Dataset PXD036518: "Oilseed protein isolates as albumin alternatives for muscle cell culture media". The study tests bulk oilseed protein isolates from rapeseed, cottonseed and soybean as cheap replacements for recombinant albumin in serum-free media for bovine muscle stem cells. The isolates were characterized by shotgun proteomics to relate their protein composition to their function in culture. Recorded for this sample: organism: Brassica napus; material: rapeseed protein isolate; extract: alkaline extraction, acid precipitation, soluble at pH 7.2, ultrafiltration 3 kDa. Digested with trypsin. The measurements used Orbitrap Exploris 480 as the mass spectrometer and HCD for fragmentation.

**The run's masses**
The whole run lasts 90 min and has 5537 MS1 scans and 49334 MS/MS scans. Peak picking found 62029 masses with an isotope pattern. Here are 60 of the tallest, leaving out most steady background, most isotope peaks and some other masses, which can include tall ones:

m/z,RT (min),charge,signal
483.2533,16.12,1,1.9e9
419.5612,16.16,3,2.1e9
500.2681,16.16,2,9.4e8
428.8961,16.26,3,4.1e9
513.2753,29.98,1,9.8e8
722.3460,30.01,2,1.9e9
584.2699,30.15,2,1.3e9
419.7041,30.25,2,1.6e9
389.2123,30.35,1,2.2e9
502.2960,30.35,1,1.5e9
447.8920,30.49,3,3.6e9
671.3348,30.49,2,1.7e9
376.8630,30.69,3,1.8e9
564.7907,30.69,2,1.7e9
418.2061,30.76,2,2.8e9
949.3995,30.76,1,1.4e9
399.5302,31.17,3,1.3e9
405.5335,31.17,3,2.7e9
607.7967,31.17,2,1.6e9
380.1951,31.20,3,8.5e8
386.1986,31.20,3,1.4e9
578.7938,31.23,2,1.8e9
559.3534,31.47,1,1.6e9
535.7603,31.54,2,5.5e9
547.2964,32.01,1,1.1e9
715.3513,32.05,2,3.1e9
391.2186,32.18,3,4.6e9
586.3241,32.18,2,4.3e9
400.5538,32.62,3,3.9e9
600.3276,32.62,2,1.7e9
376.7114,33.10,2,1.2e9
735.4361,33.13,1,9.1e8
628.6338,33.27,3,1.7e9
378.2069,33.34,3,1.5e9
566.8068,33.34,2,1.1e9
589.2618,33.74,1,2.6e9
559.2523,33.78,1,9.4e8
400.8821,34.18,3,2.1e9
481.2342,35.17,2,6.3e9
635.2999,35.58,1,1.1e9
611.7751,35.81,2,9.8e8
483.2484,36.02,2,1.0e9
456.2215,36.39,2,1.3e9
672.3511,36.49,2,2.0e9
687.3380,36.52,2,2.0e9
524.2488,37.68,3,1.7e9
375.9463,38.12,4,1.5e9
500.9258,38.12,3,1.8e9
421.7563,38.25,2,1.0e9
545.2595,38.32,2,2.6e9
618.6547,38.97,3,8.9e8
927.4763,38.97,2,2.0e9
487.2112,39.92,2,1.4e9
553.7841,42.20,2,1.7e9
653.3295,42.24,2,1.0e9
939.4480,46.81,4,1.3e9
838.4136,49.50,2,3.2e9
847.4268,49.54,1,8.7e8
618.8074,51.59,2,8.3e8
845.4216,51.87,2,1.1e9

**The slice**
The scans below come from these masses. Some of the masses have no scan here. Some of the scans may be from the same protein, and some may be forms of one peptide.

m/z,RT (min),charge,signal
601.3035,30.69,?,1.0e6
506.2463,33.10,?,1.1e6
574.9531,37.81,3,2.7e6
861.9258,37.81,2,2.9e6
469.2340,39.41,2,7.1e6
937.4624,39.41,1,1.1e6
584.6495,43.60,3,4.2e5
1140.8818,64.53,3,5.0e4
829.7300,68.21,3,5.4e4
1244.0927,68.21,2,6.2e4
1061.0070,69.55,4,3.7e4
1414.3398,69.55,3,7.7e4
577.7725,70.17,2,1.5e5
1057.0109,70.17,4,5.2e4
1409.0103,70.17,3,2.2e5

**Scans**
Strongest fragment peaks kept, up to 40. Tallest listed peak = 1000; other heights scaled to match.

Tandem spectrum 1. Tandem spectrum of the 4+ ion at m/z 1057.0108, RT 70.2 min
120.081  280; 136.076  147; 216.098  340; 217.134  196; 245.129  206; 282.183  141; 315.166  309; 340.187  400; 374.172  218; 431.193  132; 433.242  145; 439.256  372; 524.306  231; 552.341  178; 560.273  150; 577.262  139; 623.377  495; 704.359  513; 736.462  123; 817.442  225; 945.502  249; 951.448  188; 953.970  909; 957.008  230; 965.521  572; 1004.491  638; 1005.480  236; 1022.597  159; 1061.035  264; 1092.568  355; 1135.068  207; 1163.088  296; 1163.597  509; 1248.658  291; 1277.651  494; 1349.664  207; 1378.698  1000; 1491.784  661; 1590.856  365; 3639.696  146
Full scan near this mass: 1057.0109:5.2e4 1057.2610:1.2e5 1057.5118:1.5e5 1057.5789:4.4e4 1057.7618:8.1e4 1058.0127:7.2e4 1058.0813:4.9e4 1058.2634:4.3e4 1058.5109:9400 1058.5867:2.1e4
Best hit: TNVFDPFSLDLYDPFEGFLTPSGMTNAPSKDVAAFTNAK, probable
Protein: hypothetical protein (DARMORV10_A06P20970.1, A0A816SWR0)
Peaks accounted for: y(4) 433.24, y(12) 1248.66, y(19)^2+ 953.97, y(20)^2+ 1004.49, y(21)^2+ 1061.04, y(23)^2+ 1163.09, y(26)^2+ 1349.66, b(2) 216.10, b(3) 315.17, b(5) 577.26, int. PFE 374.17, int. PFEG 431.19, int. PFSLD 560.27, Imm-F 120.08, Imm-Y 136.08, y(23)^2+ M+1 1163.60
Probably co-isolated: ALPLEVITNAFQISLEEAR, 2+, precursor 1057.58. Ions: b(3) 282.18, b(5) 524.31, b(6) 623.38, y(6) 704.36, b(7) 736.46, y(7) 817.44, y(8) 945.50, y(9) 1092.57, y(11) 1277.65, y(12) 1378.70, y(13) 1491.78, y(14) 1590.86

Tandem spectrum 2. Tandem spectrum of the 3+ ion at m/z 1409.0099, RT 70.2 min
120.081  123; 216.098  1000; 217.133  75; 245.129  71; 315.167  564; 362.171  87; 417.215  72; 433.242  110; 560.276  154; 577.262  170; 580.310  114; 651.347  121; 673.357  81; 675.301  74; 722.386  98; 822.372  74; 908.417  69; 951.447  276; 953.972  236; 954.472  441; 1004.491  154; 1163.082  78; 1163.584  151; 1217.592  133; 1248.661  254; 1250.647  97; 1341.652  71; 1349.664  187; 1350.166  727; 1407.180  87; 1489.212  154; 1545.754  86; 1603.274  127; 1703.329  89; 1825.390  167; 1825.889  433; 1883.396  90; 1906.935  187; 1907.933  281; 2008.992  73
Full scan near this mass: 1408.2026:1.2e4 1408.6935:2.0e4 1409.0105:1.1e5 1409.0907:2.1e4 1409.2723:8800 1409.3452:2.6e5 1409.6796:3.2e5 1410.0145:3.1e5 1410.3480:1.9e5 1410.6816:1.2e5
The same neutral mass as scan 1, at another charge and at about the same time. The peaks in common include that scan's b(3), b(5), y(4), y(12), y(19)^2+, y(20)^2+, y(23)^2+ and y(26)^2+.
Best hit: TNVFDPFSLDLYDPFEGFLTPSGMTNAPSKDVAAFTNAK, probable
Protein: hypothetical protein (DARMORV10_A06P20970.1, A0A816SWR0)
Peaks accounted for: y(4) 433.24, y(5) 580.31, y(6) 651.35, y(7) 722.39, y(12) 1248.66, y(19) 1906.94, y(19)^2+ 953.97, y(20)^2+ 1004.49, y(23)^2+ 1163.08, y(26)^2+ 1349.66, y(27)^2+ 1407.18, b(2) 216.10, b(3) 315.17, b(5) 577.26, b(8) 908.42, int. PF-CO 217.13, int. PF 245.13, int. VFD 362.17, int. PFSLD 560.28, int. PFSLDL 673.36, Imm-F 120.08, y(19)^2+ M+1 954.47, y(23)^2+ M+1 1163.58, y(19) M+1 1907.93

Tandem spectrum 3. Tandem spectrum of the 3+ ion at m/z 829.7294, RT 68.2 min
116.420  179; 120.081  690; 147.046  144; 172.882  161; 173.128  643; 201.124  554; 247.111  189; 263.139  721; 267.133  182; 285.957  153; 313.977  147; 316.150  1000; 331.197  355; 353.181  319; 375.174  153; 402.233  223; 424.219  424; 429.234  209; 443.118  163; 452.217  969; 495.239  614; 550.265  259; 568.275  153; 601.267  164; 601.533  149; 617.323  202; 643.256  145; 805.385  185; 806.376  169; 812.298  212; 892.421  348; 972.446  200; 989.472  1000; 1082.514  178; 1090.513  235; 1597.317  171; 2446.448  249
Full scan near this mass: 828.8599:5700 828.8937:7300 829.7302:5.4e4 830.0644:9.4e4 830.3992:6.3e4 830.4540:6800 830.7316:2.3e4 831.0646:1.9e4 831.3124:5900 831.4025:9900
Best hit: SLDLYDPFEGFLTPSGMTNAPSK, probable
Protein: hypothetical protein (DARMORV10_A06P20970.1, A0A816SWR0)
Peaks accounted for: y(3) 331.20, y(4) 402.23, y(6) 617.32, y(8) 805.39, y(9) 892.42, y(10) 989.47, y(10)^2+ 495.24, y(11) 1090.51, b(2) 201.12, b(3) 316.15, b(4) 429.23, y(10)-NH3 972.45, a(2) 173.13, Imm-F 120.08

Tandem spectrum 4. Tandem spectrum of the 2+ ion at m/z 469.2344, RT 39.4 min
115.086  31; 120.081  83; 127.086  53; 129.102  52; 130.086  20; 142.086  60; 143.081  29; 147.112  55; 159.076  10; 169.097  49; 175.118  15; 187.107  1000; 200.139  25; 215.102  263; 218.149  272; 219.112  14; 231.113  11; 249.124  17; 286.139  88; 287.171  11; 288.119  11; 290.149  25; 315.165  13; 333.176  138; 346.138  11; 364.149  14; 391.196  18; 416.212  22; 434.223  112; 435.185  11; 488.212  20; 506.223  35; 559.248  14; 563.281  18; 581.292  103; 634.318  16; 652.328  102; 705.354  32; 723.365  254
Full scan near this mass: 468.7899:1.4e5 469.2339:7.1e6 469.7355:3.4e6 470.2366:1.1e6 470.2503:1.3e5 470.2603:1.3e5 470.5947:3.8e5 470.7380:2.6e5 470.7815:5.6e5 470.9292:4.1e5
Best hit: DVAAFTN[+0.9840]AK, secure
Protein: hypothetical protein (DARMORV10_A06P20970.1, A0A816SWR0)
Peaks accounted for: y(1) 147.11, y(2) 218.15, y(3) 333.18, y(4) 434.22, y(5) 581.29, y(6) 652.33, y(7) 723.37, b(2) 215.10, b(3) 286.14, y(1)-H2O 129.10, y(1)-NH3 130.09, y(2)-H2O 200.14, y(3)-H2O 315.17, y(4)-H2O 416.21, y(5)-H2O 563.28, y(6)-H2O 634.32, y(7)-H2O 705.35, a(2) 187.11, int. AA-CO 115.09, int. AA 143.08, int. AF 219.11, int. FT-H2O 231.11, int. FT 249.12, int. TN[+0.9840]A 288.12, int. AAF 290.15, int. FTN[+0.9840]-H2O 346.14, int. FTN[+0.9840] 364.15, int. AAFT 391.20, int. AFTN[+0.9840] 435.19, Imm-F 120.08

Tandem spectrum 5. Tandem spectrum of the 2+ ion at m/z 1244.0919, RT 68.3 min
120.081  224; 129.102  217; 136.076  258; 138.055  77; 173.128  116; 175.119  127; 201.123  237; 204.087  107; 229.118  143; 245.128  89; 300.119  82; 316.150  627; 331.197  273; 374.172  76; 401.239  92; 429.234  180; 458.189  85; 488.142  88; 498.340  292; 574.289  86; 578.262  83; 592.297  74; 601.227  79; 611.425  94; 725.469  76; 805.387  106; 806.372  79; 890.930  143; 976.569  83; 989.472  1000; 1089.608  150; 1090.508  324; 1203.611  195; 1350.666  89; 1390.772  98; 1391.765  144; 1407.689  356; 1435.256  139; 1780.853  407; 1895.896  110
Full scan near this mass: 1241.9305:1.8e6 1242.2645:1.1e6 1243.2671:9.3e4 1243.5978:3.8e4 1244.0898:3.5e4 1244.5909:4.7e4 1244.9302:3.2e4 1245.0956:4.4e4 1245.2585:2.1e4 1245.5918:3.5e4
The same neutral mass as scan 3, in a different charge state and at about the same time. The peaks in common include that scan's b(2), b(3), b(4), y(3), y(8), y(10) and y(11).
Best hit: SLDLYDPFEGFLTPSGMTNAPSK, secure
Protein: hypothetical protein (DARMORV10_A06P20970.1, A0A816SWR0)
Peaks accounted for: y(3) 331.20, y(8) 805.39, y(10) 989.47, y(11) 1090.51, y(12) 1203.61, y(13) 1350.67, y(14) 1407.69, y(17) 1780.85, y(17)^2+ 890.93, y(18) 1895.90, b(2) 201.12, b(3) 316.15, b(4) 429.23, b(5) 592.30, y(1)-H2O 129.10, b(5)-H2O 574.29, a(2) 173.13, a(4) 401.24, int. LD 229.12, int. PF 245.13, int. PFE 374.17, int. PFEGF 578.26, Imm-F 120.08, Imm-Y 136.08

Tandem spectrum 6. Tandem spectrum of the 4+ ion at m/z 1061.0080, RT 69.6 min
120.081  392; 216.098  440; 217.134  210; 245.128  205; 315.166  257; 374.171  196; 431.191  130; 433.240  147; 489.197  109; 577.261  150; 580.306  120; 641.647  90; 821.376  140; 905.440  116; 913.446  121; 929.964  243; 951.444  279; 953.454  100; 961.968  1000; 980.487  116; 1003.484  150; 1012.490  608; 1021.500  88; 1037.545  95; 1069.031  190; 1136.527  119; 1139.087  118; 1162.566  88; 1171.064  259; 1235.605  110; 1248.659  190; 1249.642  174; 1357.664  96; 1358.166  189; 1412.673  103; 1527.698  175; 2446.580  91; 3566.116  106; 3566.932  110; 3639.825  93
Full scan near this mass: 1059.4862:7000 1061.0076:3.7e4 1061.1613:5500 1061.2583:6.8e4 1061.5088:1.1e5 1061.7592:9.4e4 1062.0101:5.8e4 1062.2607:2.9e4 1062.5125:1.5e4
Relative to scan 1, the neutral mass is about 15.99 Da heavier. The peaks in common include scan 1's b(2), b(3), b(5), y(4) and y(12). Moved by the same mass, divided by the ion's charge: that scan's y(19)^2+ to 961.97, y(20)^2+ to 1012.49, y(21)^2+ to 1069.03, y(26)^2+ to 1357.66.
Best hit: TNVFDPFSLDLYDPFEGFLTPSGM[+15.9949]TNAPSKDVAAFTNAK, probable
Protein: hypothetical protein (DARMORV10_A06P20970.1, A0A816SWR0)
Peaks accounted for: y(4) 433.24, y(5) 580.31, y(12) 1248.66, y(18)^2+ 913.45, y(19)^2+ 961.97, y(19)^3+ 641.65, y(20)^2+ 1012.49, y(21)^2+ 1069.03, y(24)^2+ 1235.61, y(26)^2+ 1357.66, y(26)^3+ 905.44, b(2) 216.10, b(3) 315.17, b(5) 577.26, b(7) 821.38, b(9) 1021.50, b(10) 1136.53, b(12) 1412.67, b(13) 1527.70, y(19)-CH4SO^2+ 929.96, y(19)-NH3^2+ 953.45, y(20)-CH4SO^2+ 980.49, y(23)-NH3^2+ 1162.57, b(9)-H2O 1003.48, int. PF-CO 217.13, int. PF 245.13, int. PFE 374.17, int. PFEG 431.19, int. DPFE 489.20, Imm-F 120.08, y(26)^2+ M+1 1358.17

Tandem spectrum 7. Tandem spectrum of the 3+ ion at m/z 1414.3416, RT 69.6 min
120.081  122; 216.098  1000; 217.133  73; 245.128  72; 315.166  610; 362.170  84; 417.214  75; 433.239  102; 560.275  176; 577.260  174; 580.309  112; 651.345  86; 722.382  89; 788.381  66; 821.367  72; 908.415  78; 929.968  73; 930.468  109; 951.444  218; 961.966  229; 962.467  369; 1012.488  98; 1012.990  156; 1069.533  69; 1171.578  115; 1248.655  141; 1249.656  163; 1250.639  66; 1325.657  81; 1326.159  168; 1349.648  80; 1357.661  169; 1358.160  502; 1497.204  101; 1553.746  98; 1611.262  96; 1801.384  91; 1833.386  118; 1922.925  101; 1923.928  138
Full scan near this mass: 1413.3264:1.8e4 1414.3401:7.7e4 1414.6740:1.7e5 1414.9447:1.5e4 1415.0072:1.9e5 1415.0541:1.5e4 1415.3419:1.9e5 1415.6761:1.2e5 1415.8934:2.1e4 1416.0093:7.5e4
The same neutral mass as scan 6, at another charge and at about the same time. The peaks in common include scan 6's b(3), b(5), y(4), y(5), y(12), y(19)^2+, y(20)^2+ and y(26)^2+.
Best hit: TNVFDPFSLDLYDPFEGFLTPSGM[+15.9949]TNAPSKDVAAFTNAK, probable
Protein: hypothetical protein (DARMORV10_A06P20970.1, A0A816SWR0)
Peaks accounted for: y(4) 433.24, y(5) 580.31, y(6) 651.35, y(7) 722.38, y(12) 1248.66, y(19) 1922.93, y(19)^2+ 961.97, y(20)^2+ 1012.49, y(26)^2+ 1357.66, b(2) 216.10, b(3) 315.17, b(5) 577.26, b(8) 908.42, y(19)-CH4SO^2+ 929.97, y(26)-CH4SO^2+ 1325.66, int. PF-CO 217.13, int. PF 245.13, int. VFD 362.17, int. PFSLD 560.28, Imm-F 120.08, y(19)-CH4SO^2+ M+1 930.47, y(19)^2+ M+1 962.47, y(20)^2+ M+1 1012.99, y(12) M+1 1249.66, y(26)-CH4SO^2+ M+1 1326.16, y(26)^2+ M+1 1358.16, y(19) M+1 1923.93

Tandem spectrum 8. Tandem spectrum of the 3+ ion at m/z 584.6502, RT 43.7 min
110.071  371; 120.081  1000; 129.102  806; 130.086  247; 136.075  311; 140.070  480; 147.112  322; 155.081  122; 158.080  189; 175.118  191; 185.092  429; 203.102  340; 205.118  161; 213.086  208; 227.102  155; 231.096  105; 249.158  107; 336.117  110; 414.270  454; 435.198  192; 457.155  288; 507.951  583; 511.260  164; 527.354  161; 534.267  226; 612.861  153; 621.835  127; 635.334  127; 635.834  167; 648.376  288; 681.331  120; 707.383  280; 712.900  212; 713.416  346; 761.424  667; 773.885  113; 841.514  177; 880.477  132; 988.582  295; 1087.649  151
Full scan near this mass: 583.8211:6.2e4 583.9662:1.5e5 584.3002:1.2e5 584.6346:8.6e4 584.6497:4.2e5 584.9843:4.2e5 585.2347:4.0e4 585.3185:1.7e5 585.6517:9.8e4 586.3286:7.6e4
Best hit: ETPEAHVFKADLPGLK, favoured or ETPEAHVFKADIPGLK, outside chance
Mass alone cannot separate the I and L versions.
Protein: hypothetical protein (DARMORV10_A06P20970.1, A0A816SWR0) (or a close relative)
Peaks accounted for (first sequence): y(1) 147.11, y(4) 414.27, y(5) 527.35, y(7) 713.42, y(8) 841.51, y(9) 988.58, y(10) 1087.65, y(11)^2+ 612.86, y(12)^2+ 648.38, y(13)^2+ 712.90, y(14)^2+ 761.42, y(14)^3+ 507.95, b(2) 231.10, y(1)-H2O 129.10, y(1)-NH3 130.09, b(2)-H2O 213.09, b(9)-H2O^2+ 511.26, a(2) 203.10, int. PG 155.08, int. PE 227.10, int. PEAH 435.20, int. PEAHV 534.27, int. PEAHVF 681.33, Imm-H 110.07, Imm-F 120.08

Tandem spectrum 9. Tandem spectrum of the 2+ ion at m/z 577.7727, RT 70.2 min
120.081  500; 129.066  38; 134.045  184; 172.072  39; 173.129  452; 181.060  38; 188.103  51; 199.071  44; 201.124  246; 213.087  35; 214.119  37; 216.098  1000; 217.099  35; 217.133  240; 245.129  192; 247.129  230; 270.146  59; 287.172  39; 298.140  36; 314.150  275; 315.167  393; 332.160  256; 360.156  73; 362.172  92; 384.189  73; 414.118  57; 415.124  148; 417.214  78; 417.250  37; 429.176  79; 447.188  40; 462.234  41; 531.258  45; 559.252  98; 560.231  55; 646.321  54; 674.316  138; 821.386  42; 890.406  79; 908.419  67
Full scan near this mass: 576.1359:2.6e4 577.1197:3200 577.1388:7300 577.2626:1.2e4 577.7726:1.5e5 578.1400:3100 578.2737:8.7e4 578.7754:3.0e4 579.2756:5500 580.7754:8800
Against scan 2, the neutral mass is about 3070.48 Da lighter. The two peak together, so the shorter may have broken off the longer in the ion source. Recurring here: that scan's b(2), b(3) and b(8).
Best hit: TNVFDPFSLD, secure
Protein: hypothetical protein (DARMORV10_A06P20970.1, A0A816SWR0)
Peaks accounted for: y(1) 134.05, y(2) 247.13, b(2) 216.10, b(3) 315.17, b(4) 462.23, b(6) 674.32, b(7) 821.39, b(8) 908.42, b(2)-NH3 199.07, b(3)-NH3 298.14, b(5)-H2O 559.25, b(5)-NH3 560.23, b(8)-H2O 890.41, a(2) 188.10, a(3) 287.17, a(6) 646.32, int. SL-CO 173.13, int. SL 201.12, int. DP 213.09, int. NV 214.12, int. PF-CO 217.13, int. PF 245.13, int. PFS-H2O 314.15, int. PFS 332.16, int. FDP 360.16, int. VFD 362.17, int. DPFS 447.19, Imm-F 120.08, b(2) M+1 217.10

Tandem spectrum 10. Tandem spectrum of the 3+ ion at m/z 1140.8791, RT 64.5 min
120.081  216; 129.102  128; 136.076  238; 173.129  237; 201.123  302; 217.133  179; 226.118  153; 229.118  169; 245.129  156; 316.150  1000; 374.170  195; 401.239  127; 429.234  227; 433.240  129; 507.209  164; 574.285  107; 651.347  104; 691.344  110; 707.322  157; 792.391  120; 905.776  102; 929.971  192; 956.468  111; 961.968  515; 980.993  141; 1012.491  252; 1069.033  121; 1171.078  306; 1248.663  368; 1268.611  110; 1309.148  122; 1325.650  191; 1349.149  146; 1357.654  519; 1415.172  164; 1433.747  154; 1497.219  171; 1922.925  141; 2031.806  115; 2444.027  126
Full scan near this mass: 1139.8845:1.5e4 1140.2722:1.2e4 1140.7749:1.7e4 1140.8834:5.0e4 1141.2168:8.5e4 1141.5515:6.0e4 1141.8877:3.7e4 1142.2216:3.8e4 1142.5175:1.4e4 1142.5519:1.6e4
Against scan 6, this peptide measures about 820.39 Da lighter. Recurring here: scan 6's y(4), y(12), y(19)^2+, y(20)^2+, y(21)^2+ and y(26)^2+. Moved by the same mass: scan 6's b(13) to 707.32 (b(6) here).
Best hit: SLDLYDPFEGFLTPSGM[+15.9949]TNAPSKDVAAFTNAK, favoured or SLDLYDPFEGFLTP[+15.9949]SGMTNAPSKDVAAFTNAK, outside chance
Positional isomers that this scan does not fully resolve.
Protein: hypothetical protein (DARMORV10_A06P20970.1, A0A816SWR0)
Peaks accounted for (first sequence): y(4) 433.24, y(6) 651.35, y(12) 1248.66, y(14) 1433.75, y(19) 1922.93, y(19)^2+ 961.97, y(20)^2+ 1012.49, y(21)^2+ 1069.03, y(23)^2+ 1171.08, y(26)^2+ 1357.65, y(27)^2+ 1415.17, b(2) 201.12, b(3) 316.15, b(4) 429.23, b(6) 707.32, y(1)-H2O 129.10, y(19)-CH4SO^2+ 929.97, y(26)-NH3^2+ 1349.15, b(5)-H2O 574.29, a(2) 173.13, a(4) 401.24, int. PF-CO 217.13, int. LD 229.12, int. PF 245.13, int. PFE 374.17, int. DLYD 507.21, int. PFEGFL 691.34, Imm-F 120.08, Imm-Y 136.08

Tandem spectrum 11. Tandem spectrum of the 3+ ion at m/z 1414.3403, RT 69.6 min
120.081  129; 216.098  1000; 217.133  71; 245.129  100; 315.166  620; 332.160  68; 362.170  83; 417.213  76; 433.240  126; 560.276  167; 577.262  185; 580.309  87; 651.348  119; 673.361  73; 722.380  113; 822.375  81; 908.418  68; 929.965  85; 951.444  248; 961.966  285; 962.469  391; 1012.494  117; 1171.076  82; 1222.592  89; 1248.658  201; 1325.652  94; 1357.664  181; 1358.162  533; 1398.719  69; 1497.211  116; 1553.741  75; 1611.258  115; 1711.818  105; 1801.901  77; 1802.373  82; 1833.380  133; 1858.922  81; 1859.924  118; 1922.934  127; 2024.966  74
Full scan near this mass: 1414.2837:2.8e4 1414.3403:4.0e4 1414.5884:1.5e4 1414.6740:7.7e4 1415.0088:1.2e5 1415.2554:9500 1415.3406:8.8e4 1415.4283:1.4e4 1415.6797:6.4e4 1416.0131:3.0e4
The same neutral mass as scan 6, at another charge and at about the same time. Recurring here: that scan's b(3), b(5), y(4), y(5), y(12), y(19)^2+, y(20)^2+ and y(26)^2+.
Best hit: TNVFDPFSLDLYDPFEGFLTPSGM[+15.9949]TNAPSKDVAAFTNAK, probable
Protein: hypothetical protein (DARMORV10_A06P20970.1, A0A816SWR0)
Peaks accounted for: y(4) 433.24, y(5) 580.31, y(6) 651.35, y(7) 722.38, y(12) 1248.66, y(19) 1922.93, y(19)^2+ 961.97, y(20)^2+ 1012.49, y(23)^2+ 1171.08, y(26)^2+ 1357.66, b(2) 216.10, b(3) 315.17, b(5) 577.26, b(8) 908.42, y(19)-CH4SO 1858.92, y(19)-CH4SO^2+ 929.97, y(26)-CH4SO^2+ 1325.65, int. PF-CO 217.13, int. PF 245.13, int. PFS 332.16, int. VFD 362.17, int. PFSLD 560.28, Imm-F 120.08, y(19)^2+ M+1 962.47, y(26)^2+ M+1 1358.16, y(19)-CH4SO M+1 1859.92

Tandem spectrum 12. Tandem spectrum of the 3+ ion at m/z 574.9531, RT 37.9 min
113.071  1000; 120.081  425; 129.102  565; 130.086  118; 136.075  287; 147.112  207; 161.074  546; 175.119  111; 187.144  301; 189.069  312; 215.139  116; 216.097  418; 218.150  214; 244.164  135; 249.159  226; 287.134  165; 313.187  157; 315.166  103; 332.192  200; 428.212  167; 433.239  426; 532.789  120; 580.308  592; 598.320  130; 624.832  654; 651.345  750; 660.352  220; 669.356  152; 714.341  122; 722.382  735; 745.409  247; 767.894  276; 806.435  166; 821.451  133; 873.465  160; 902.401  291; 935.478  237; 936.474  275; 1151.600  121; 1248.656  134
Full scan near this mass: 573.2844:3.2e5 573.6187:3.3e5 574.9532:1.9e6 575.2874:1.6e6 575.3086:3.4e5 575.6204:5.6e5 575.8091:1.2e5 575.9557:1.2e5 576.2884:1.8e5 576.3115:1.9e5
Relative to scan 2, the neutral mass is about 2502.17 Da lighter. Recurring here: scan 2's y(4), y(5), y(6), y(7) and y(12).
Best hit: GMTNAPSKDVAAFTNAK, secure
Protein: hypothetical protein (DARMORV10_A06P20970.1, A0A816SWR0)
Peaks accounted for: y(1) 147.11, y(2) 218.15, y(3) 332.19, y(4) 433.24, y(5) 580.31, y(6) 651.35, y(7) 722.38, y(8) 821.45, y(9) 936.47, y(10)^2+ 532.79, y(11) 1151.60, y(12) 1248.66, y(12)^2+ 624.83, y(13)^2+ 660.35, y(15)^2+ 767.89, b(2) 189.07, b(9) 902.40, y(1)-H2O 129.10, y(1)-NH3 130.09, y(3)-NH3 315.17, a(2) 161.07, int. TN 216.10, int. TNA 287.13, int. PSK 313.19, int. PSKD 428.21, int. PSKDVA 598.32, Imm-F 120.08

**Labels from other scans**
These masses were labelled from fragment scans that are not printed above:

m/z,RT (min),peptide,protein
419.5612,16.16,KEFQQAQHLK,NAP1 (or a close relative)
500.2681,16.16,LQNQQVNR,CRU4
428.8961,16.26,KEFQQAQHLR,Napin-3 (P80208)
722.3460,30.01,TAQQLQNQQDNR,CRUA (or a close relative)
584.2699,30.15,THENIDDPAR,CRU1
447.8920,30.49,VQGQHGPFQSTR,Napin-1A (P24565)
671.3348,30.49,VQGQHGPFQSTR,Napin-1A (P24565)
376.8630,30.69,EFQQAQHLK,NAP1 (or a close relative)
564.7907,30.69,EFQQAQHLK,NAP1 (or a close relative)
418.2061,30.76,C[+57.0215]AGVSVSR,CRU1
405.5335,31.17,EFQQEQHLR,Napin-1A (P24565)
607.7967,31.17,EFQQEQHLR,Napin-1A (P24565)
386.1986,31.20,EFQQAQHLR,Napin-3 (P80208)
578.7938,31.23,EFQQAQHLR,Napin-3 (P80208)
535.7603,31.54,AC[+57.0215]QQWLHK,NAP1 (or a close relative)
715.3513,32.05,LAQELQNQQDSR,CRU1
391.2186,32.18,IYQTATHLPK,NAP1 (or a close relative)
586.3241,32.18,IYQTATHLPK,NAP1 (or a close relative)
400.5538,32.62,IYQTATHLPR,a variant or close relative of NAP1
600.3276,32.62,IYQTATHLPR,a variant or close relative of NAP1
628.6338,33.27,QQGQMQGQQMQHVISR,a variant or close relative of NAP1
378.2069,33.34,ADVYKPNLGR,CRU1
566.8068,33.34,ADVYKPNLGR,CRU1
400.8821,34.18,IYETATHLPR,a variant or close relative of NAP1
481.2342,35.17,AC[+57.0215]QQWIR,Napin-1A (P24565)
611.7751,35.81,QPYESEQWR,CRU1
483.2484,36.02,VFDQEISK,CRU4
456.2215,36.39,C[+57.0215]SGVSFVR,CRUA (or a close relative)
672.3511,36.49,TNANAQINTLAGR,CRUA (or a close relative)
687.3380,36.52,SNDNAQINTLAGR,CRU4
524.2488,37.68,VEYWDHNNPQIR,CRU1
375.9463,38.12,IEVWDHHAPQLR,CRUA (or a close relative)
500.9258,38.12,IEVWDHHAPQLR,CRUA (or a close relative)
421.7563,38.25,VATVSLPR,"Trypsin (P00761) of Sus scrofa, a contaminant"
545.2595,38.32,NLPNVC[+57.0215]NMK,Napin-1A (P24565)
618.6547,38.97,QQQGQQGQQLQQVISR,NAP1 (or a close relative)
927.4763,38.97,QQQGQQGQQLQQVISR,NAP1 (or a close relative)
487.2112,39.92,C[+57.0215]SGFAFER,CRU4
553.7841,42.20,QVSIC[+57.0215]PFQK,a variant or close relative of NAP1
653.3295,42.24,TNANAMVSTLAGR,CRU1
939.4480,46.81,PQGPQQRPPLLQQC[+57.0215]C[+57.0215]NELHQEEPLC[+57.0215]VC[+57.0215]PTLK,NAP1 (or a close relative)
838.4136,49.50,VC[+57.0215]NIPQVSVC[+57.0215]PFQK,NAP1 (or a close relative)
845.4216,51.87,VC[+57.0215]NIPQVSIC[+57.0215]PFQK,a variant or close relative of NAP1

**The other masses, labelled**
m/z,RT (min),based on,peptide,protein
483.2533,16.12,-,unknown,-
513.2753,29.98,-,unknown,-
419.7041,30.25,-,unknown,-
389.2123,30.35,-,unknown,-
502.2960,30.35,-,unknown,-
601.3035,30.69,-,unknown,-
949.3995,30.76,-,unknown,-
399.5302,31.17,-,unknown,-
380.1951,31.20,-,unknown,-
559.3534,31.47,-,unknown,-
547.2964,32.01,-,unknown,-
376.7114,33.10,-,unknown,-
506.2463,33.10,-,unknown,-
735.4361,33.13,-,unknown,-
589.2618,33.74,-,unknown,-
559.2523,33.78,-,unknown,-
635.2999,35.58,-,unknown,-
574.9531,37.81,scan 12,GMTNAPSKDVAAFTNAK,hypothetical protein (A0A816SWR0)
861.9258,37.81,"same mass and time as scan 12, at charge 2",GMTNAPSKDVAAFTNAK,hypothetical protein (A0A816SWR0)
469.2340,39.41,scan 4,DVAAFTN[+0.9840]AK,hypothetical protein (A0A816SWR0)
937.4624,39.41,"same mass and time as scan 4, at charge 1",DVAAFTN[+0.9840]AK,hypothetical protein (A0A816SWR0)
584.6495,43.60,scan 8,ETPEAHVFKADLPGLK (I or L uncertain),hypothetical protein (A0A816SWR0) (or a close relative)
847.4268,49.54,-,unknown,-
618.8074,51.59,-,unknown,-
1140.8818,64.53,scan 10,SLDLYDPFEGFLTPSGM[+15.9949]TNAPSKDVAAFTNAK (site uncertain),hypothetical protein (A0A816SWR0)
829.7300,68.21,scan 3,SLDLYDPFEGFLTPSGMTNAPSK,hypothetical protein (A0A816SWR0)
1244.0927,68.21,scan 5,SLDLYDPFEGFLTPSGMTNAPSK,hypothetical protein (A0A816SWR0)
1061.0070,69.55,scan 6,TNVFDPFSLDLYDPFEGFLTPSGM[+15.9949]TNAPSKDVAAFTNAK,hypothetical protein (A0A816SWR0)
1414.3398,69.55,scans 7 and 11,TNVFDPFSLDLYDPFEGFLTPSGM[+15.9949]TNAPSKDVAAFTNAK,hypothetical protein (A0A816SWR0)
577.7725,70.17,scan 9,TNVFDPFSLD,hypothetical protein (A0A816SWR0)
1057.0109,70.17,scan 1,TNVFDPFSLDLYDPFEGFLTPSGMTNAPSKDVAAFTNAK,hypothetical protein (A0A816SWR0)
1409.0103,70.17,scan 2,TNVFDPFSLDLYDPFEGFLTPSGMTNAPSKDVAAFTNAK,hypothetical protein (A0A816SWR0)

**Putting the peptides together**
- Scans 1, 2, 3, 4, 5, 6, 7, 8, 9, 10, 11 and 12: 7 peptides of hypothetical protein (DARMORV10_A06P20970.1, A0A816SWR0). These scans cover residues 13-51 and 56-71 of its 157 residues. 1 of the peptides could also come from a close relative.